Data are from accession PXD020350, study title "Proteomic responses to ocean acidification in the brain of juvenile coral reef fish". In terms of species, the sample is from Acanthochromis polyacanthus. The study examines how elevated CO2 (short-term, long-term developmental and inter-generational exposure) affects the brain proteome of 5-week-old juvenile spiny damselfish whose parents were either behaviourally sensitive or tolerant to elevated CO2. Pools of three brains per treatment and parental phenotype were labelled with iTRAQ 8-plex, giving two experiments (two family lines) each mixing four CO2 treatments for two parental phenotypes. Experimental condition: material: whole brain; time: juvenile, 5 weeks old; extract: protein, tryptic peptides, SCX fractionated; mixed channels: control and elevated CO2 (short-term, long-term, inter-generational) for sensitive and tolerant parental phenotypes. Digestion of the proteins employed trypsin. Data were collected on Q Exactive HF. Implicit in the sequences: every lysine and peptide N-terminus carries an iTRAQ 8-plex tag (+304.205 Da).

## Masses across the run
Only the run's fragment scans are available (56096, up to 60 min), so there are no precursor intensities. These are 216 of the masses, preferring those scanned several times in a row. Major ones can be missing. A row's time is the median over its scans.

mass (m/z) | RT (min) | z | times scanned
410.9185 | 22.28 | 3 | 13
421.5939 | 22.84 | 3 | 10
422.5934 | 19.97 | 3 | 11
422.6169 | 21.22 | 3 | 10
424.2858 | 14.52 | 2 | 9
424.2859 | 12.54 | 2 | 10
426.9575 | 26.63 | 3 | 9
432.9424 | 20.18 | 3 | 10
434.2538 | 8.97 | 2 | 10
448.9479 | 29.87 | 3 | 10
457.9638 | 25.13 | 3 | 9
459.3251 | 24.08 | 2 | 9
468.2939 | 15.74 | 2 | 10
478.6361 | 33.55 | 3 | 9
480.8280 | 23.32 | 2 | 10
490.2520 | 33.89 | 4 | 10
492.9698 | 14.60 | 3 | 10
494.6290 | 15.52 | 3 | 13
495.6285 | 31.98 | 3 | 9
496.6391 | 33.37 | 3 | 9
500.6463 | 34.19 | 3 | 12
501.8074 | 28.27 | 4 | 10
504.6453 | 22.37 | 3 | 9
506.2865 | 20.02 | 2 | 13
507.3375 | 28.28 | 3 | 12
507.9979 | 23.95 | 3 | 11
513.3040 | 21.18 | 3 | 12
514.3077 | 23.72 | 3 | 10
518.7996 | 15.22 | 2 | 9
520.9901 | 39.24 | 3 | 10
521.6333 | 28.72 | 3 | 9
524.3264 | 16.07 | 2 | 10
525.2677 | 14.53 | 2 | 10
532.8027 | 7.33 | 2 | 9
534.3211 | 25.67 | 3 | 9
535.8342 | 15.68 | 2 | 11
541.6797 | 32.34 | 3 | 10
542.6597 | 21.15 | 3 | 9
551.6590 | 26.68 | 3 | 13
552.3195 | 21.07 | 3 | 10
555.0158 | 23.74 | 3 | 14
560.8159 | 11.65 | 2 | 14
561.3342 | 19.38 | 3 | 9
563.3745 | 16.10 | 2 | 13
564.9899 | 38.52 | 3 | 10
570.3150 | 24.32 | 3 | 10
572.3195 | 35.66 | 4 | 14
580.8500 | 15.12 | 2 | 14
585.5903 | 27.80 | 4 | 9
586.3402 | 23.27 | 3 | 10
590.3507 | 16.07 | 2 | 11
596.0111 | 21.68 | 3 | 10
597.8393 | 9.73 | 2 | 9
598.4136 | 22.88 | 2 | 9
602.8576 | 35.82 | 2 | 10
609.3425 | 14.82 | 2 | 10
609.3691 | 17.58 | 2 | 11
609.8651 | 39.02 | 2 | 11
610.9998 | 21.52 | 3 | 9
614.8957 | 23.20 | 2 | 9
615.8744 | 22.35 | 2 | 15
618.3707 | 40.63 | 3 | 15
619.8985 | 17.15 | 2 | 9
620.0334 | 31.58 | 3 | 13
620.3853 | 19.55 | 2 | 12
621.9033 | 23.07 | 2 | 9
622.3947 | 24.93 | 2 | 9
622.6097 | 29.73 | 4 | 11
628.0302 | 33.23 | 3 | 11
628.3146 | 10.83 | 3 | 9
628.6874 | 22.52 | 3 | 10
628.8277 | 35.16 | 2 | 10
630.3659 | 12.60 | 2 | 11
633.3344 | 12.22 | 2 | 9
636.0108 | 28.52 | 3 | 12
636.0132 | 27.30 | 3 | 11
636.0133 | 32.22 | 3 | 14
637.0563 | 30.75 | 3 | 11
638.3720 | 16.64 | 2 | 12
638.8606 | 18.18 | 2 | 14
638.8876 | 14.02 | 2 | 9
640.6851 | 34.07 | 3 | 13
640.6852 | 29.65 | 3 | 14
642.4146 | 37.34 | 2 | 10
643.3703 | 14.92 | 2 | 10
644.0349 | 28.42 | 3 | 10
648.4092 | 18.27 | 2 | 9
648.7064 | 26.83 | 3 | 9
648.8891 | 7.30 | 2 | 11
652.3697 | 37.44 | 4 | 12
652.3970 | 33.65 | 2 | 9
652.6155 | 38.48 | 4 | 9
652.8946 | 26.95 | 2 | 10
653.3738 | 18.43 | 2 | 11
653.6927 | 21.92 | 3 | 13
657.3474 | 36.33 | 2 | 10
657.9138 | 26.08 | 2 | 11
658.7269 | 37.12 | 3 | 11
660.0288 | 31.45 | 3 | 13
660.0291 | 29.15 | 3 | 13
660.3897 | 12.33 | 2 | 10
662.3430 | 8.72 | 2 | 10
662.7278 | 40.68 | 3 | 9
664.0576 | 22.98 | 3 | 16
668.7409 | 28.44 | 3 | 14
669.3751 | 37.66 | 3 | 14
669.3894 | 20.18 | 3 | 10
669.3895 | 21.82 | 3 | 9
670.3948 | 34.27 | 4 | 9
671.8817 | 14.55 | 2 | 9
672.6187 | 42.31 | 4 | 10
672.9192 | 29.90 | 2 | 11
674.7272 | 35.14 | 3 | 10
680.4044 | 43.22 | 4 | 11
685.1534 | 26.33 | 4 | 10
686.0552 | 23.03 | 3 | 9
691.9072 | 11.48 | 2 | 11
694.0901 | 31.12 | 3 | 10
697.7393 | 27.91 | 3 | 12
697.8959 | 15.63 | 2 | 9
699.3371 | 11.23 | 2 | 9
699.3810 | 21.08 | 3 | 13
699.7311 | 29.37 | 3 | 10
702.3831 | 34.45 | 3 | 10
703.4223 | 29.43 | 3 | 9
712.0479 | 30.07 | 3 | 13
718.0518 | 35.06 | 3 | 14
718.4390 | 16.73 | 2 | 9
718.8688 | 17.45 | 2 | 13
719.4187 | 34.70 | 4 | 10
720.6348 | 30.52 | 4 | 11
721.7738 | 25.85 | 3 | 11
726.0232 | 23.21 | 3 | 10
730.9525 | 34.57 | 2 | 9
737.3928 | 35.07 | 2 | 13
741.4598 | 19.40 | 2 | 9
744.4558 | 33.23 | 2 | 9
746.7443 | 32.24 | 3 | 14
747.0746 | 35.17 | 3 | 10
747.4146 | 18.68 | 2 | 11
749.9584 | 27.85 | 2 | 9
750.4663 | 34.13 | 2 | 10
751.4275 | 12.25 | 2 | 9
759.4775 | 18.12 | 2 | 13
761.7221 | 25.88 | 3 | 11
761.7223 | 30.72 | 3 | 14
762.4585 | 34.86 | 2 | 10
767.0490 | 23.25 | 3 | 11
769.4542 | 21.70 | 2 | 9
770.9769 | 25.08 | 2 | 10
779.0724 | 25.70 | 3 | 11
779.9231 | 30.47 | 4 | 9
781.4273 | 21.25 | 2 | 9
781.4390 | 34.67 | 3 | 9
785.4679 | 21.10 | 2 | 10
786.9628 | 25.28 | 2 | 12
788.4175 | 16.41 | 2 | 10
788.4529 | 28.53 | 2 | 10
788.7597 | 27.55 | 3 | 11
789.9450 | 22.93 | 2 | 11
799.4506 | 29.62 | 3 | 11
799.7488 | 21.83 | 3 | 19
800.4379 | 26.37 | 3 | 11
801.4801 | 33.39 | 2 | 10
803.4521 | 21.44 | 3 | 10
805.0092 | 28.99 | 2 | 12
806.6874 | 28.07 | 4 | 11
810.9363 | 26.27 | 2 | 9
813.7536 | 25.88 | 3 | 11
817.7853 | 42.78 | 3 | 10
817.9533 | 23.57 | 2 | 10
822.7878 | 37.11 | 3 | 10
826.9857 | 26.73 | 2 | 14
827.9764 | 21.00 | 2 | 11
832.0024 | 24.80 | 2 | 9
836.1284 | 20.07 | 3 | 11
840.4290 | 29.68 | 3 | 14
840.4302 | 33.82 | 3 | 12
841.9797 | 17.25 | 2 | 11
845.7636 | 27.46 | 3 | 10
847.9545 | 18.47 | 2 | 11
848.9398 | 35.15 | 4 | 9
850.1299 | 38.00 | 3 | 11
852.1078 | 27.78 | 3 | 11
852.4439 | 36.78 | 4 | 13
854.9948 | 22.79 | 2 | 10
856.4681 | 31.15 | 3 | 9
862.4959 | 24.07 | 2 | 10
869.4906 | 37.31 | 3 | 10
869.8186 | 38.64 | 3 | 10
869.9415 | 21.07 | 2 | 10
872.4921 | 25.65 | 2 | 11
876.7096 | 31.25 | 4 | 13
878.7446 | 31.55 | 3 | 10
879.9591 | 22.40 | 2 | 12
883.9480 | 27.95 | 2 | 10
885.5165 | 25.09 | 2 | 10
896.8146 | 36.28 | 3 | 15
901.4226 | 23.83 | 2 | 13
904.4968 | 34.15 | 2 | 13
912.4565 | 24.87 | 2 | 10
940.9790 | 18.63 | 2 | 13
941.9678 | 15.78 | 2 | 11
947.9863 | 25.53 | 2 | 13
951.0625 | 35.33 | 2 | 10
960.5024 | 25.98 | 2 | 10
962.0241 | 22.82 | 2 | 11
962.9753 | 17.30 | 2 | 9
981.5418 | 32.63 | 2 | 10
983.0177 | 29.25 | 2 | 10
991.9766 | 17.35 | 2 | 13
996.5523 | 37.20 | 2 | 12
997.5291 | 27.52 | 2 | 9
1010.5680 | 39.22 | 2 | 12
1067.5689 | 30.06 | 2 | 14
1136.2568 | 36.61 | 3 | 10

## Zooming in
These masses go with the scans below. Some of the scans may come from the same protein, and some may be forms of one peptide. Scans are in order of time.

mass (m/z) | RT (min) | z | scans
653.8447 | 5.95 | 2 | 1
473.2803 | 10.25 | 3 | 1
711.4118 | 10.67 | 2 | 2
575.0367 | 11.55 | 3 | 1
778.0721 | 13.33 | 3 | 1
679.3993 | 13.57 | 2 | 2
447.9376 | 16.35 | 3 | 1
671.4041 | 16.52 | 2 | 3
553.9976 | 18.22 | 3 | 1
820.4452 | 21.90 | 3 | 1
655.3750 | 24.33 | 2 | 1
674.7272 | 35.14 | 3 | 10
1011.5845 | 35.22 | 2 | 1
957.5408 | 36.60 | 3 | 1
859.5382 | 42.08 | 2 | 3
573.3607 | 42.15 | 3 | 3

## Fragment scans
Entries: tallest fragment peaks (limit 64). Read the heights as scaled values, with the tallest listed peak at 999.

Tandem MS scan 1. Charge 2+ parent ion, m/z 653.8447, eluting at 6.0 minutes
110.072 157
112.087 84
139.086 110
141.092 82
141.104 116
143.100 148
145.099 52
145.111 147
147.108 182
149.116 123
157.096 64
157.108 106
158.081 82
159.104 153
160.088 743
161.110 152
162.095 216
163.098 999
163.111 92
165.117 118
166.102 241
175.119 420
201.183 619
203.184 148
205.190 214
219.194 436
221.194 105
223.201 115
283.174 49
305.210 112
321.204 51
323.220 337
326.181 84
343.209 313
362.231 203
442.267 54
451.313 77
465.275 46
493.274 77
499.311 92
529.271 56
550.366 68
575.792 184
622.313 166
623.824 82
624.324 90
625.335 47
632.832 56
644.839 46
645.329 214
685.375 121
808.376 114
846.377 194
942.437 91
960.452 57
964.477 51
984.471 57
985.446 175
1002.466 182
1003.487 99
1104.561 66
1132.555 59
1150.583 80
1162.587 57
Call: GMEGERPAR, probability 99%
Peak annotations: Imm-R-NH3 = 112.087 | y1-H2O = 157.108 | y1 = 175.119 | cleaved tag = 305.210 | y3-NH3 = 326.181 | y3 = 343.209 | b1 = 362.231 | a2 = 465.275 | b2 = 493.274 | y4 = 499.311 | b3 = 622.313 | p-H2O 2+ = 644.839 | p-NH3 2+ = 645.329 | y6 = 685.375 | b5 = 808.376 | b6 = 964.477 | b8 = 1132.555

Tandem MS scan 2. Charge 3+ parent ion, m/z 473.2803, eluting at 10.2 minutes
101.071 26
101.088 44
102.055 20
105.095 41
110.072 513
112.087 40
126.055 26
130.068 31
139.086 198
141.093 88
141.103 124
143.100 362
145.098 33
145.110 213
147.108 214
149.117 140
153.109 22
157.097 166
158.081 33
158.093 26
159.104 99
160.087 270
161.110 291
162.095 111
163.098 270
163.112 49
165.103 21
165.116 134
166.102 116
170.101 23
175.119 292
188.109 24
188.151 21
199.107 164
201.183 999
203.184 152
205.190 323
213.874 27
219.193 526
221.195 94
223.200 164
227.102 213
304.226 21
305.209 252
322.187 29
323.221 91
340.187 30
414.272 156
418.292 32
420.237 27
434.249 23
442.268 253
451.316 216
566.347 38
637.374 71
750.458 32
Call: HPELADK, probability 98%
Peak annotations: Imm-E = 102.055 | Imm-H = 110.072 | cleaved tag = 305.209 | a1 = 414.272 | b1 = 442.268 | y1 = 451.316 | y2 = 566.347 | y3 = 637.374 | y4 = 750.458

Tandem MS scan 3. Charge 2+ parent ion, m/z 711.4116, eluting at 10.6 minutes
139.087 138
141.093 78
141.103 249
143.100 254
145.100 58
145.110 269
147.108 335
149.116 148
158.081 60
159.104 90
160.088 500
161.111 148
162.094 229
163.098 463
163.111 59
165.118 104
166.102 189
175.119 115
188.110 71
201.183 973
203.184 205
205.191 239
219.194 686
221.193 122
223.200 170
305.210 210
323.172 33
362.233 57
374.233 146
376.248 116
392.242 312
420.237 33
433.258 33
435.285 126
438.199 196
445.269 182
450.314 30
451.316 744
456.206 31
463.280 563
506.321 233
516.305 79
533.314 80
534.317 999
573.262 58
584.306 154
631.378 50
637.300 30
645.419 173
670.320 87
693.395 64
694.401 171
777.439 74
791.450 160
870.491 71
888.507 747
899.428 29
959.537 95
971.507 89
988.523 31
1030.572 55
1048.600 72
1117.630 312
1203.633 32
Call: SAAPPGADK, probability 99%
Peak annotations: cleaved tag = 305.210 | internal APPG = 323.172 | b1 = 392.242 | a2 = 435.285 | internal PPGAD = 438.199 | b2-H2O = 445.269 | y1 = 451.316 | b2 = 463.280 | a3 = 506.321 | b3-H2O = 516.305 | b3 = 534.317 | y4 = 694.401 | y5 = 791.450 | y6-H2O = 870.491 | y6 = 888.507 | y7 = 959.537 | b8 = 971.507 | y8 = 1030.572

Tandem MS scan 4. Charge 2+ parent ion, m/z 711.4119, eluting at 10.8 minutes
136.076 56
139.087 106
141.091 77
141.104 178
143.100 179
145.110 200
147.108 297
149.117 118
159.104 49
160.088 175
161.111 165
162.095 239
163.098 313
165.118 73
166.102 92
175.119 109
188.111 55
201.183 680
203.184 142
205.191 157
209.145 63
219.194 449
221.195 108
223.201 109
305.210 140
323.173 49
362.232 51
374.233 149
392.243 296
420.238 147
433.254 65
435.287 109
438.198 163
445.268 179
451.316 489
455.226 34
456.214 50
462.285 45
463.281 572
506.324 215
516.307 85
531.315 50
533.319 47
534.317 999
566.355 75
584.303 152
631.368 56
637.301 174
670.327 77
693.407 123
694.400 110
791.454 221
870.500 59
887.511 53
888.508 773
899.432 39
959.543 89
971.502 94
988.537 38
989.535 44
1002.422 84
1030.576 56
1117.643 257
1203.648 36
The same precursor as scan 3 and at about the same time. Shared peaks include that scan's b3, b8, y1, y4, y5, y6, y7 and y8.
Call: SAAPPGADK, probability 99%
Peak annotations: cleaved tag = 305.210 | b1 = 392.243 | a2 = 435.287 | internal PPGAD = 438.198 | b2-H2O = 445.268 | y1 = 451.316 | b2 = 463.281 | a3 = 506.324 | b3-H2O = 516.307 | b3 = 534.317 | b4 = 631.368 | y4 = 694.400 | y5 = 791.454 | y6-H2O = 870.500 | y6 = 888.508 | y7 = 959.543 | b8 = 971.502 | y8 = 1030.576

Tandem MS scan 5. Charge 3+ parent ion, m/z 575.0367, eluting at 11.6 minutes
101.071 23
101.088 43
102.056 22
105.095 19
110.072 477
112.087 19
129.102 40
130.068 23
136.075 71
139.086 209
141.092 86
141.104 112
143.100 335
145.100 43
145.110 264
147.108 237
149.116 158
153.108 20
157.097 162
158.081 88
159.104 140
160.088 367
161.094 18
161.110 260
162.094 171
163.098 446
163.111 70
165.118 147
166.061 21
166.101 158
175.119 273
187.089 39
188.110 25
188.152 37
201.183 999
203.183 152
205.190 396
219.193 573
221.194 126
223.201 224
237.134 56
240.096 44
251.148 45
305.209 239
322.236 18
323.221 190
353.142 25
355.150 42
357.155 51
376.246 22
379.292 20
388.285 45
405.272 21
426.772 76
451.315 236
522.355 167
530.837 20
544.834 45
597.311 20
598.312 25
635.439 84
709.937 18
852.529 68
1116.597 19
Call: KDVHLAK, probability 90%
Peak annotations: Imm-H = 110.072 | cleaved tag = 305.209 | b2 2+ = 426.772 | y1 = 451.315 | y2 = 522.355 | b4 2+ = 544.834 | y3 = 635.439 | b2 = 852.529

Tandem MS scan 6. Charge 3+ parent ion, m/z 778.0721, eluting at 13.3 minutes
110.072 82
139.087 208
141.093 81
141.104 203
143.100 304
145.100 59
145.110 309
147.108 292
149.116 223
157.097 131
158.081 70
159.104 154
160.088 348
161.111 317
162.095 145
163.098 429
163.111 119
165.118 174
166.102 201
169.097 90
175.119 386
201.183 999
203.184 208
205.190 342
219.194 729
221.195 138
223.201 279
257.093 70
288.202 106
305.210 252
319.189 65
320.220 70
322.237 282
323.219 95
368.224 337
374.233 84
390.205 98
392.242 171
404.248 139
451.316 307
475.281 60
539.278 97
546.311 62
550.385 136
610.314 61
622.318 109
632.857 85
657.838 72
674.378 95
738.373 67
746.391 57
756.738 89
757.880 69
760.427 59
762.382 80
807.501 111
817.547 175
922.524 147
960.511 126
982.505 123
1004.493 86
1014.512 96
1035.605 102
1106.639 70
Call: SM(+15.99)AQASGDSAALDEAKR, probability 90%
Peak annotations: y1 = 175.119 | cleaved tag = 305.210 | b1 = 392.242 | y4 2+ = 404.248 | b2-CH4SO = 475.281 | b2 = 539.278 | b3 = 610.314 | y9 2+ = 632.857 | b4-CH4SO = 674.378 | b4 = 738.373 | p-CH4SO 3+ = 756.738 | y4 = 807.501 | y5 = 922.524 | b8-CH4SO = 1004.493 | y6 = 1035.605 | y7 = 1106.639

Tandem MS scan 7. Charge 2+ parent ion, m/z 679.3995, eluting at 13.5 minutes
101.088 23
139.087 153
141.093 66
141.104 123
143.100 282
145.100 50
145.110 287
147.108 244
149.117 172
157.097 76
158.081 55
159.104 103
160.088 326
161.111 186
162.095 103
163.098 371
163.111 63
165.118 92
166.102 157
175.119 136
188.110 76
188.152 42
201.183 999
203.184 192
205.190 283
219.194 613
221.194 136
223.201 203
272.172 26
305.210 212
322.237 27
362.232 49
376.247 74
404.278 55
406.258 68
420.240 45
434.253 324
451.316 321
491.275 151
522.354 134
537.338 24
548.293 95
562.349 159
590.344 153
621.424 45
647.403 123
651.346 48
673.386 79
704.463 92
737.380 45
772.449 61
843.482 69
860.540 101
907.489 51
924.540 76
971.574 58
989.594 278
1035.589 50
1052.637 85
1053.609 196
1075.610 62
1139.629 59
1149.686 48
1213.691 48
Call: EGVM(+15.99)VAK, probability 99%
Peak annotations: cleaved tag = 305.210 | a1 = 406.258 | b1 = 434.253 | y1 = 451.316 | b2 = 491.275 | y2 = 522.354 | a3 = 562.349 | b3 = 590.344 | y3 = 621.424 | p-CH4SO 2+ = 647.403 | y4-CH4SO = 704.463 | b4 = 737.380 | b5-CH4SO = 772.449 | b6-CH4SO = 843.482 | b6 = 907.489 | y6 = 924.540

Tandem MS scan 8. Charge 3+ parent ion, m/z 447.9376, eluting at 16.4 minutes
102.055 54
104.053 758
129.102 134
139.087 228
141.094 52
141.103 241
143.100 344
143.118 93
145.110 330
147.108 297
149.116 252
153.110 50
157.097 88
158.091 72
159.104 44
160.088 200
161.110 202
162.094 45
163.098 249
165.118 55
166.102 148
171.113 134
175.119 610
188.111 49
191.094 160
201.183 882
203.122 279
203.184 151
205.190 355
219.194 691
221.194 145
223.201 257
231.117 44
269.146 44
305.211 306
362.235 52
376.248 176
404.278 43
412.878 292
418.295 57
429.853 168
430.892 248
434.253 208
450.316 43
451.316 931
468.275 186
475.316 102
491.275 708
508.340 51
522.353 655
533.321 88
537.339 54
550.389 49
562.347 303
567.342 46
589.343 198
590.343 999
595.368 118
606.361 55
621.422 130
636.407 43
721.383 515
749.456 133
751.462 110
Against scan 7, this peptide measures about 15.99 Da lighter. Recurring here: that scan's b1, b2, b3, y1, y2 and y3. Shifted by that mass: that scan's b4 to 721.383.
Call: EGVMVAK, probability 99%
Peak annotations: Imm-E = 102.055 | Imm-M = 104.053 | cleaved tag = 305.211 | b1 = 434.253 | y1 = 451.316 | b2 = 491.275 | y2 = 522.353 | a3 = 562.347 | b3 = 590.343 | y3 = 621.422 | b4 = 721.383

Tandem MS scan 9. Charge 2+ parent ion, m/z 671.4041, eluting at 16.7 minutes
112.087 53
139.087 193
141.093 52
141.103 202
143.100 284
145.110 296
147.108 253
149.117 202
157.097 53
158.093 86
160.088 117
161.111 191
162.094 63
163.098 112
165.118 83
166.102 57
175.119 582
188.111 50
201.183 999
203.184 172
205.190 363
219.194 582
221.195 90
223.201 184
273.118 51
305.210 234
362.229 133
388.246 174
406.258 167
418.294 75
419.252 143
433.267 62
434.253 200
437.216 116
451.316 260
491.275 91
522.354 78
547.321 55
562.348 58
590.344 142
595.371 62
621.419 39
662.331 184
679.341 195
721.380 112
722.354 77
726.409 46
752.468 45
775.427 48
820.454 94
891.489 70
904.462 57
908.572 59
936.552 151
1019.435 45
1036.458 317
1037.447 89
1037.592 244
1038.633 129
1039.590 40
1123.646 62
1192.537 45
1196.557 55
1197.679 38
The same neutral mass as scan 8, at another charge and at about the same time. The peaks in common include that scan's b1, b2, b3, b4, y1, y2 and y3.
Call: EGVMVAK, probability 90%
Peak annotations: cleaved tag = 305.210 | a1 = 406.258 | b1 = 434.253 | y1 = 451.316 | b2 = 491.275 | y2 = 522.354 | a3 = 562.348 | b3 = 590.344 | y3 = 621.419 | b4 = 721.380 | y4 = 752.468 | b5 = 820.454 | b6 = 891.489

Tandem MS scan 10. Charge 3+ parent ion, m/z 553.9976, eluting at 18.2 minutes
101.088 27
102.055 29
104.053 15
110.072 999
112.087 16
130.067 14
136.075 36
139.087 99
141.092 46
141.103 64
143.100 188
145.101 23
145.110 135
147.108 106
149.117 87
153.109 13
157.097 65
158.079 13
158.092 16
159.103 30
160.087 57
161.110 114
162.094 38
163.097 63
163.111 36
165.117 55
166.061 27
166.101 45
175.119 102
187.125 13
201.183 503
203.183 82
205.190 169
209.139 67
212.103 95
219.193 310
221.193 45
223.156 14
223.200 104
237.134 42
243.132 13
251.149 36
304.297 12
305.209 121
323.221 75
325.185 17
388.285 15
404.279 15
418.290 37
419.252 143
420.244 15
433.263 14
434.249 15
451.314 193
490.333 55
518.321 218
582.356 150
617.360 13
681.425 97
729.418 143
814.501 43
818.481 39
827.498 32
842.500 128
Call: NVPNLHVMK, probability 99%
Peak annotations: Imm-M = 104.053 | Imm-H = 110.072 | cleaved tag = 305.209 | internal PNL = 325.185 | b1 = 419.252 | y1 = 451.314 | a2 = 490.333 | b2 = 518.321 | y2 = 582.356 | y3 = 681.425 | b4 = 729.418 | a5 = 814.501 | y4 = 818.481 | b5 = 842.500

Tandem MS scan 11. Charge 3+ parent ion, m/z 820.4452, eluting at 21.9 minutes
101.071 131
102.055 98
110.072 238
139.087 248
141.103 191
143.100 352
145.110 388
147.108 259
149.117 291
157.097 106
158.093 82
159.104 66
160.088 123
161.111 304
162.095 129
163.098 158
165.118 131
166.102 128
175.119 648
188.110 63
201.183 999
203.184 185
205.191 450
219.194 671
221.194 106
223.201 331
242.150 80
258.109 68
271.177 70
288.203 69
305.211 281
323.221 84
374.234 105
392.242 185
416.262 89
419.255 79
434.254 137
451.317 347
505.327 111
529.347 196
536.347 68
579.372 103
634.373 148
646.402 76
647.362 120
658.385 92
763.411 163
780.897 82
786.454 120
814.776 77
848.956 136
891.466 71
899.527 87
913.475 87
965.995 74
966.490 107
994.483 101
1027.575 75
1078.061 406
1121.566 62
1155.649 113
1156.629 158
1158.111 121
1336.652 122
Call: SLEEQRQEQQLQEIQLR, probability 99%
Peak annotations: Imm-Q = 101.071 | Imm-E = 102.055 | y1-NH3 = 158.093 | y1 = 175.119 | y2-NH3 = 271.177 | y2 = 288.203 | cleaved tag = 305.211 | b1 = 392.242 | y3 = 416.262 | b2 = 505.327 | y4 = 529.347 | b3 = 634.373 | y5 = 658.385 | b4 = 763.411 | b10 2+ = 780.897 | y6 = 786.454 | p-NH3 3+ = 814.776 | y13 2+ = 848.956 | b5 = 891.466 | y7 = 899.527 | y14 2+ = 913.475 | b13 2+ = 965.995 | b13 2+ isotope = 966.490 | y8 = 1027.575 | b15-NH3 2+ = 1078.061 | y9 = 1155.649

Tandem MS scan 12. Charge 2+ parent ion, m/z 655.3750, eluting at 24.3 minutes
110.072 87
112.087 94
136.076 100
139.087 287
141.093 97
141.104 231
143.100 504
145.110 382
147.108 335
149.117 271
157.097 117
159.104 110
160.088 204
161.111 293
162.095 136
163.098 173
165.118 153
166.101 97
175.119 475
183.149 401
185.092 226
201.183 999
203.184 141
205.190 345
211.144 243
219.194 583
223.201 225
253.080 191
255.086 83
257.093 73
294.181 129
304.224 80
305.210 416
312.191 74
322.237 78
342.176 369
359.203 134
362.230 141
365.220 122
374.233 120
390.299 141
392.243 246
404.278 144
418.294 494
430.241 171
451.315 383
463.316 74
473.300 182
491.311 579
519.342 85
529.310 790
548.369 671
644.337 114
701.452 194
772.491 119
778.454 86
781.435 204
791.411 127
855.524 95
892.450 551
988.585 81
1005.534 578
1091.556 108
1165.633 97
Call: ITFDVAPSR, probability 99%
Peak annotations: Imm-R-NH3 = 112.087 | y1 = 175.119 | cleaved tag = 305.210 | y3-NH3 = 342.176 | y3 = 359.203 | a1 = 390.299 | b1 = 418.294 | y4 = 430.241 | b2 = 519.342 | y5 = 529.310 | y6 = 644.337 | b4 = 781.435 | y7 = 791.411 | y8 = 892.450

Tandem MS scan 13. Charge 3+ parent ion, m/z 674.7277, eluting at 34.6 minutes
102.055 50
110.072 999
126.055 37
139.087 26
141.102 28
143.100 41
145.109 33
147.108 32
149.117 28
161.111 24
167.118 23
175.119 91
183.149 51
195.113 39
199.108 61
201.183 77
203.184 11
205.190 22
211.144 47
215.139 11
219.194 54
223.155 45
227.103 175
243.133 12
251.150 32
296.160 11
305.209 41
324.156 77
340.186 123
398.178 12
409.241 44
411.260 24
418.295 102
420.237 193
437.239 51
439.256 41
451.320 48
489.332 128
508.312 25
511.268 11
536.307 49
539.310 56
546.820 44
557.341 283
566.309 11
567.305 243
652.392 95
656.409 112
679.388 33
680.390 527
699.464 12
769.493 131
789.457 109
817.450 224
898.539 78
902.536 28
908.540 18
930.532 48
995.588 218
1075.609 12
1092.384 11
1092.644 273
Call: DFLHLPPEIVPATLR, probability 99%
Peak annotations: Imm-E = 102.055 | Imm-H = 110.072 | internal PP-CO = 167.118 | y1 = 175.119 | internal LP-CO = 183.149 | internal PP = 195.113 | internal PE-CO = 199.108 | internal LP = 211.144 | internal TL = 215.139 | internal LH-CO = 223.155 | internal PE = 227.103 | internal EI = 243.133 | internal LH = 251.150 | internal PPE = 324.156 | internal PEI = 340.186 | b1 = 420.237 | internal LPPE = 437.239 | internal PEIV = 439.256 | internal PPEIV = 536.307 | a2 = 539.310 | y10 2+ = 546.820 | y5 = 557.341 | b2 = 567.305 | a3 = 652.392 | y6 = 656.409 | b3 = 680.390 | y7 = 769.493 | a4 = 789.457 | b4 = 817.450 | y8 = 898.539 | a5 = 902.536 | b5 = 930.532 | y9 = 995.588 | y10-NH3 = 1075.609 | y10 = 1092.644

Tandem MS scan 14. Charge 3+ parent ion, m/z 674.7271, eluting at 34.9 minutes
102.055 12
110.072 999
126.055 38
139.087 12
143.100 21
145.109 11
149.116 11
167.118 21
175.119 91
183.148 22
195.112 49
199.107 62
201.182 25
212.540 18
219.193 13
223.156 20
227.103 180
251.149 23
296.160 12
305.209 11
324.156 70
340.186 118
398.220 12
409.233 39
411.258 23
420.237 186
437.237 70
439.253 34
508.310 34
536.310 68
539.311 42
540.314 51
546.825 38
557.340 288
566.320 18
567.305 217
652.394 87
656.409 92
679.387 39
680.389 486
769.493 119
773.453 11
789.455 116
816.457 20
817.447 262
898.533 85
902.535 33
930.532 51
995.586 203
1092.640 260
Same precursor as scan 13 and at about the same time. Shared peaks include scan 13's y1, y5, y6, y7, y8, y9, y10 and y10 2+.
Call: DFLHLPPEIVPATLR, probability 99%
Peak annotations: Imm-E = 102.055 | Imm-H = 110.072 | internal PP-CO = 167.118 | y1 = 175.119 | internal PP = 195.112 | internal PE-CO = 199.107 | internal LH-CO = 223.156 | internal PE = 227.103 | internal LH = 251.149 | cleaved tag = 305.209 | internal PPE = 324.156 | internal PEI = 340.186 | internal FLH = 398.220 | b4 2+ = 409.233 | b1 = 420.237 | internal LPPE = 437.237 | internal PEIV = 439.253 | internal PPEIV = 536.310 | a2 = 539.311 | y5-NH3 = 540.314 | y10 2+ = 546.825 | y5 = 557.340 | b2 = 567.305 | a3 = 652.394 | y6 = 656.409 | b3 = 680.389 | y7 = 769.493 | a4 = 789.455 | b4 = 817.447 | y8 = 898.533 | a5 = 902.535 | b5 = 930.532 | y9 = 995.586 | y10 = 1092.640

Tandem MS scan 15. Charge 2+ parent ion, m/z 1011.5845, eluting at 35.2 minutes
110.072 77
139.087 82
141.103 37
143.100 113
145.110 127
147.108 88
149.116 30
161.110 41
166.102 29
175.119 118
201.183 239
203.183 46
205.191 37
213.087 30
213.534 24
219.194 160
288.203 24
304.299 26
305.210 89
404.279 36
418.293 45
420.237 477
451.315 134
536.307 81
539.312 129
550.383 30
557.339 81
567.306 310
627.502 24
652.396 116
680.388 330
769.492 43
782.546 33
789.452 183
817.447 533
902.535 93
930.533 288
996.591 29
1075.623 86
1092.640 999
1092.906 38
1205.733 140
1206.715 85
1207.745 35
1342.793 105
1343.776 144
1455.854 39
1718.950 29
Same neutral mass as scan 14, at another charge and at about the same time. Recurring here: that scan's b2, b3, b4, b5, y1, y5, y7 and y10.
Call: DFLHLPPEIVPATLR, probability 99%
Peak annotations: Imm-H = 110.072 | y1 = 175.119 | y2 = 288.203 | cleaved tag = 305.210 | b1 = 420.237 | internal PPEIV = 536.307 | a2 = 539.312 | y5 = 557.339 | b2 = 567.306 | a3 = 652.396 | b3 = 680.388 | y7 = 769.492 | a4 = 789.452 | b4 = 817.447 | a5 = 902.535 | b5 = 930.533 | y10-NH3 = 1075.623 | y10 = 1092.640 | y11 = 1205.733 | y12 = 1342.793 | y13 = 1455.854

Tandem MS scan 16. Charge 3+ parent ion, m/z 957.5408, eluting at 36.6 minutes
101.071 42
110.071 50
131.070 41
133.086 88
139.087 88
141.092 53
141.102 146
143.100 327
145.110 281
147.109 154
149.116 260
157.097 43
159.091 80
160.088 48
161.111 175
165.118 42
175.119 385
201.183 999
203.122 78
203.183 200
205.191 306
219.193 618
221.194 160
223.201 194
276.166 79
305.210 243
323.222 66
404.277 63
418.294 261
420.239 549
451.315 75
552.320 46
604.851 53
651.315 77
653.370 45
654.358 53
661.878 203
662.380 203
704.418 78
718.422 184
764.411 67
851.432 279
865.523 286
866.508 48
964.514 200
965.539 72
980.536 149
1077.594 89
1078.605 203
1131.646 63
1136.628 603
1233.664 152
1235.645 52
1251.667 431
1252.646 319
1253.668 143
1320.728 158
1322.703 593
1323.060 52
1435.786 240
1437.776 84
Call: IKSEDGQALSGVLLSLSGGQFR, probability 90%
Peak annotations: Imm-Q = 101.071 | y1 = 175.119 | cleaved tag = 305.210 | b1 = 418.294 | y6 = 651.315 | y7 = 764.411 | y8 = 851.432 | y9 = 964.514 | y10 = 1077.594 | y12 = 1233.664 | y13 = 1320.728

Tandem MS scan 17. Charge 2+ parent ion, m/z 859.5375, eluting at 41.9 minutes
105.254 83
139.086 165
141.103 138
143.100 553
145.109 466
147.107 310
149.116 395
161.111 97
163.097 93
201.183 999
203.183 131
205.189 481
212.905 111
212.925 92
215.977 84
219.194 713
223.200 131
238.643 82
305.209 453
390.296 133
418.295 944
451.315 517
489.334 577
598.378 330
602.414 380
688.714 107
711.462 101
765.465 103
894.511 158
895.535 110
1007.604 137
Call: IAIYELLFK, probability 99%
Peak annotations: cleaved tag = 305.209 | a1 = 390.296 | b1 = 418.295 | y1 = 451.315 | b2 = 489.334 | y2 = 598.378 | b3 = 602.414 | y3 = 711.462 | b4 = 765.465 | b5 = 894.511 | b6 = 1007.604

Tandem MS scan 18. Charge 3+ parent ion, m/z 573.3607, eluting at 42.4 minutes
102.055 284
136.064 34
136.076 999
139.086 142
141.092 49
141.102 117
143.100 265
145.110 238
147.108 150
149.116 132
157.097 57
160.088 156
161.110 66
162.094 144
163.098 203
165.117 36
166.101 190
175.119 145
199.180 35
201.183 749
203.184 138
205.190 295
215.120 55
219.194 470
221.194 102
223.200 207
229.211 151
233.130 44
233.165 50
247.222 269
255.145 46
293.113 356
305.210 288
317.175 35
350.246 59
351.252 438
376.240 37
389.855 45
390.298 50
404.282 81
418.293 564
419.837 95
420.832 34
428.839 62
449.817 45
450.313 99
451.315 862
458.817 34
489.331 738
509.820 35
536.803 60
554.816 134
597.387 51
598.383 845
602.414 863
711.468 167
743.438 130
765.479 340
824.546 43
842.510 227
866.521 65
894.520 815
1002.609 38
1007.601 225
The same neutral mass as scan 17, at another charge. Shared peaks include that scan's b2, b3, b4, b5, b6, y1, y2 and y3.
Call: IAIYELLFK, probability 99%
Peak annotations: Imm-E = 102.055 | Imm-Y = 136.076 | internal YE = 293.113 | cleaved tag = 305.210 | a1 = 390.298 | b1 = 418.293 | y1 = 451.315 | b2 = 489.331 | y2 = 598.383 | b3 = 602.414 | y3 = 711.468 | b4 = 765.479 | y4 = 824.546 | a5 = 866.521 | b5 = 894.520 | b6 = 1007.601

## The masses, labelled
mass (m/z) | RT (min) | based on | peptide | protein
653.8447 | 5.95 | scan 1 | GMEGERPAR | Ribosomal protein S10 (A0A3Q1EUW5)
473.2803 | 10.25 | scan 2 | HPELADK | Ribosomal protein S10 (A0A3Q1EUW5)
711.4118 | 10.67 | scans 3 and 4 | SAAPPGADK | Ribosomal protein S10 (A0A3Q1EUW5)
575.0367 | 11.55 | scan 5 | KDVHLAK | Ribosomal protein S10 (A0A3Q1EUW5)
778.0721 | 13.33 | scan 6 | SM(+15.99)AQASGDSAALDEAKR | Nodal modulator (A0A3Q1F8N1)
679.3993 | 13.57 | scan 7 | EGVM(+15.99)VAK | Ribosomal protein S10 (A0A3Q1EUW5)
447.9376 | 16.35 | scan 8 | EGVMVAK | Ribosomal protein S10 (A0A3Q1EUW5)
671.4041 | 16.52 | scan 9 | EGVMVAK | Ribosomal protein S10 (A0A3Q1EUW5)
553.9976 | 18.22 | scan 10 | NVPNLHVMK | Ribosomal protein S10 (A0A3Q1EUW5)
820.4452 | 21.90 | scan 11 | SLEEQRQEQQLQEIQLR | Nodal modulator (A0A3Q1F8N1)
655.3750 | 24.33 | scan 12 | ITFDVAPSR | Nodal modulator (A0A3Q1F8N1)
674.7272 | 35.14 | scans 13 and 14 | DFLHLPPEIVPATLR | Ribosomal protein S10 (A0A3Q1EUW5)
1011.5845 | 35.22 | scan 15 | DFLHLPPEIVPATLR | Ribosomal protein S10 (A0A3Q1EUW5)
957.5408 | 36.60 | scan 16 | IKSEDGQALSGVLLSLSGGQFR | Nodal modulator (A0A3Q1F8N1)
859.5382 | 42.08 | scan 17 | IAIYELLFK | Ribosomal protein S10 (A0A3Q1EUW5)
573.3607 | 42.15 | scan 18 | IAIYELLFK | Ribosomal protein S10 (A0A3Q1EUW5)

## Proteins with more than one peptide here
- Scans 1, 2, 3, 4, 5, 7, 8, 9, 10, 13, 14, 15, 17 and 18: 8 peptides of Ribosomal protein S10 (A0A3Q1EUW5). These scans cover residues 9-47, 81-95, 109-117 and 131-139 of its 166 residues.
- Scans 6, 11, 12 and 16: 4 peptides of Nodal modulator (A0A3Q1F8N1). These scans cover residues 297-305, 699-715, 881-902 and 1195-1211 of its 1221 residues.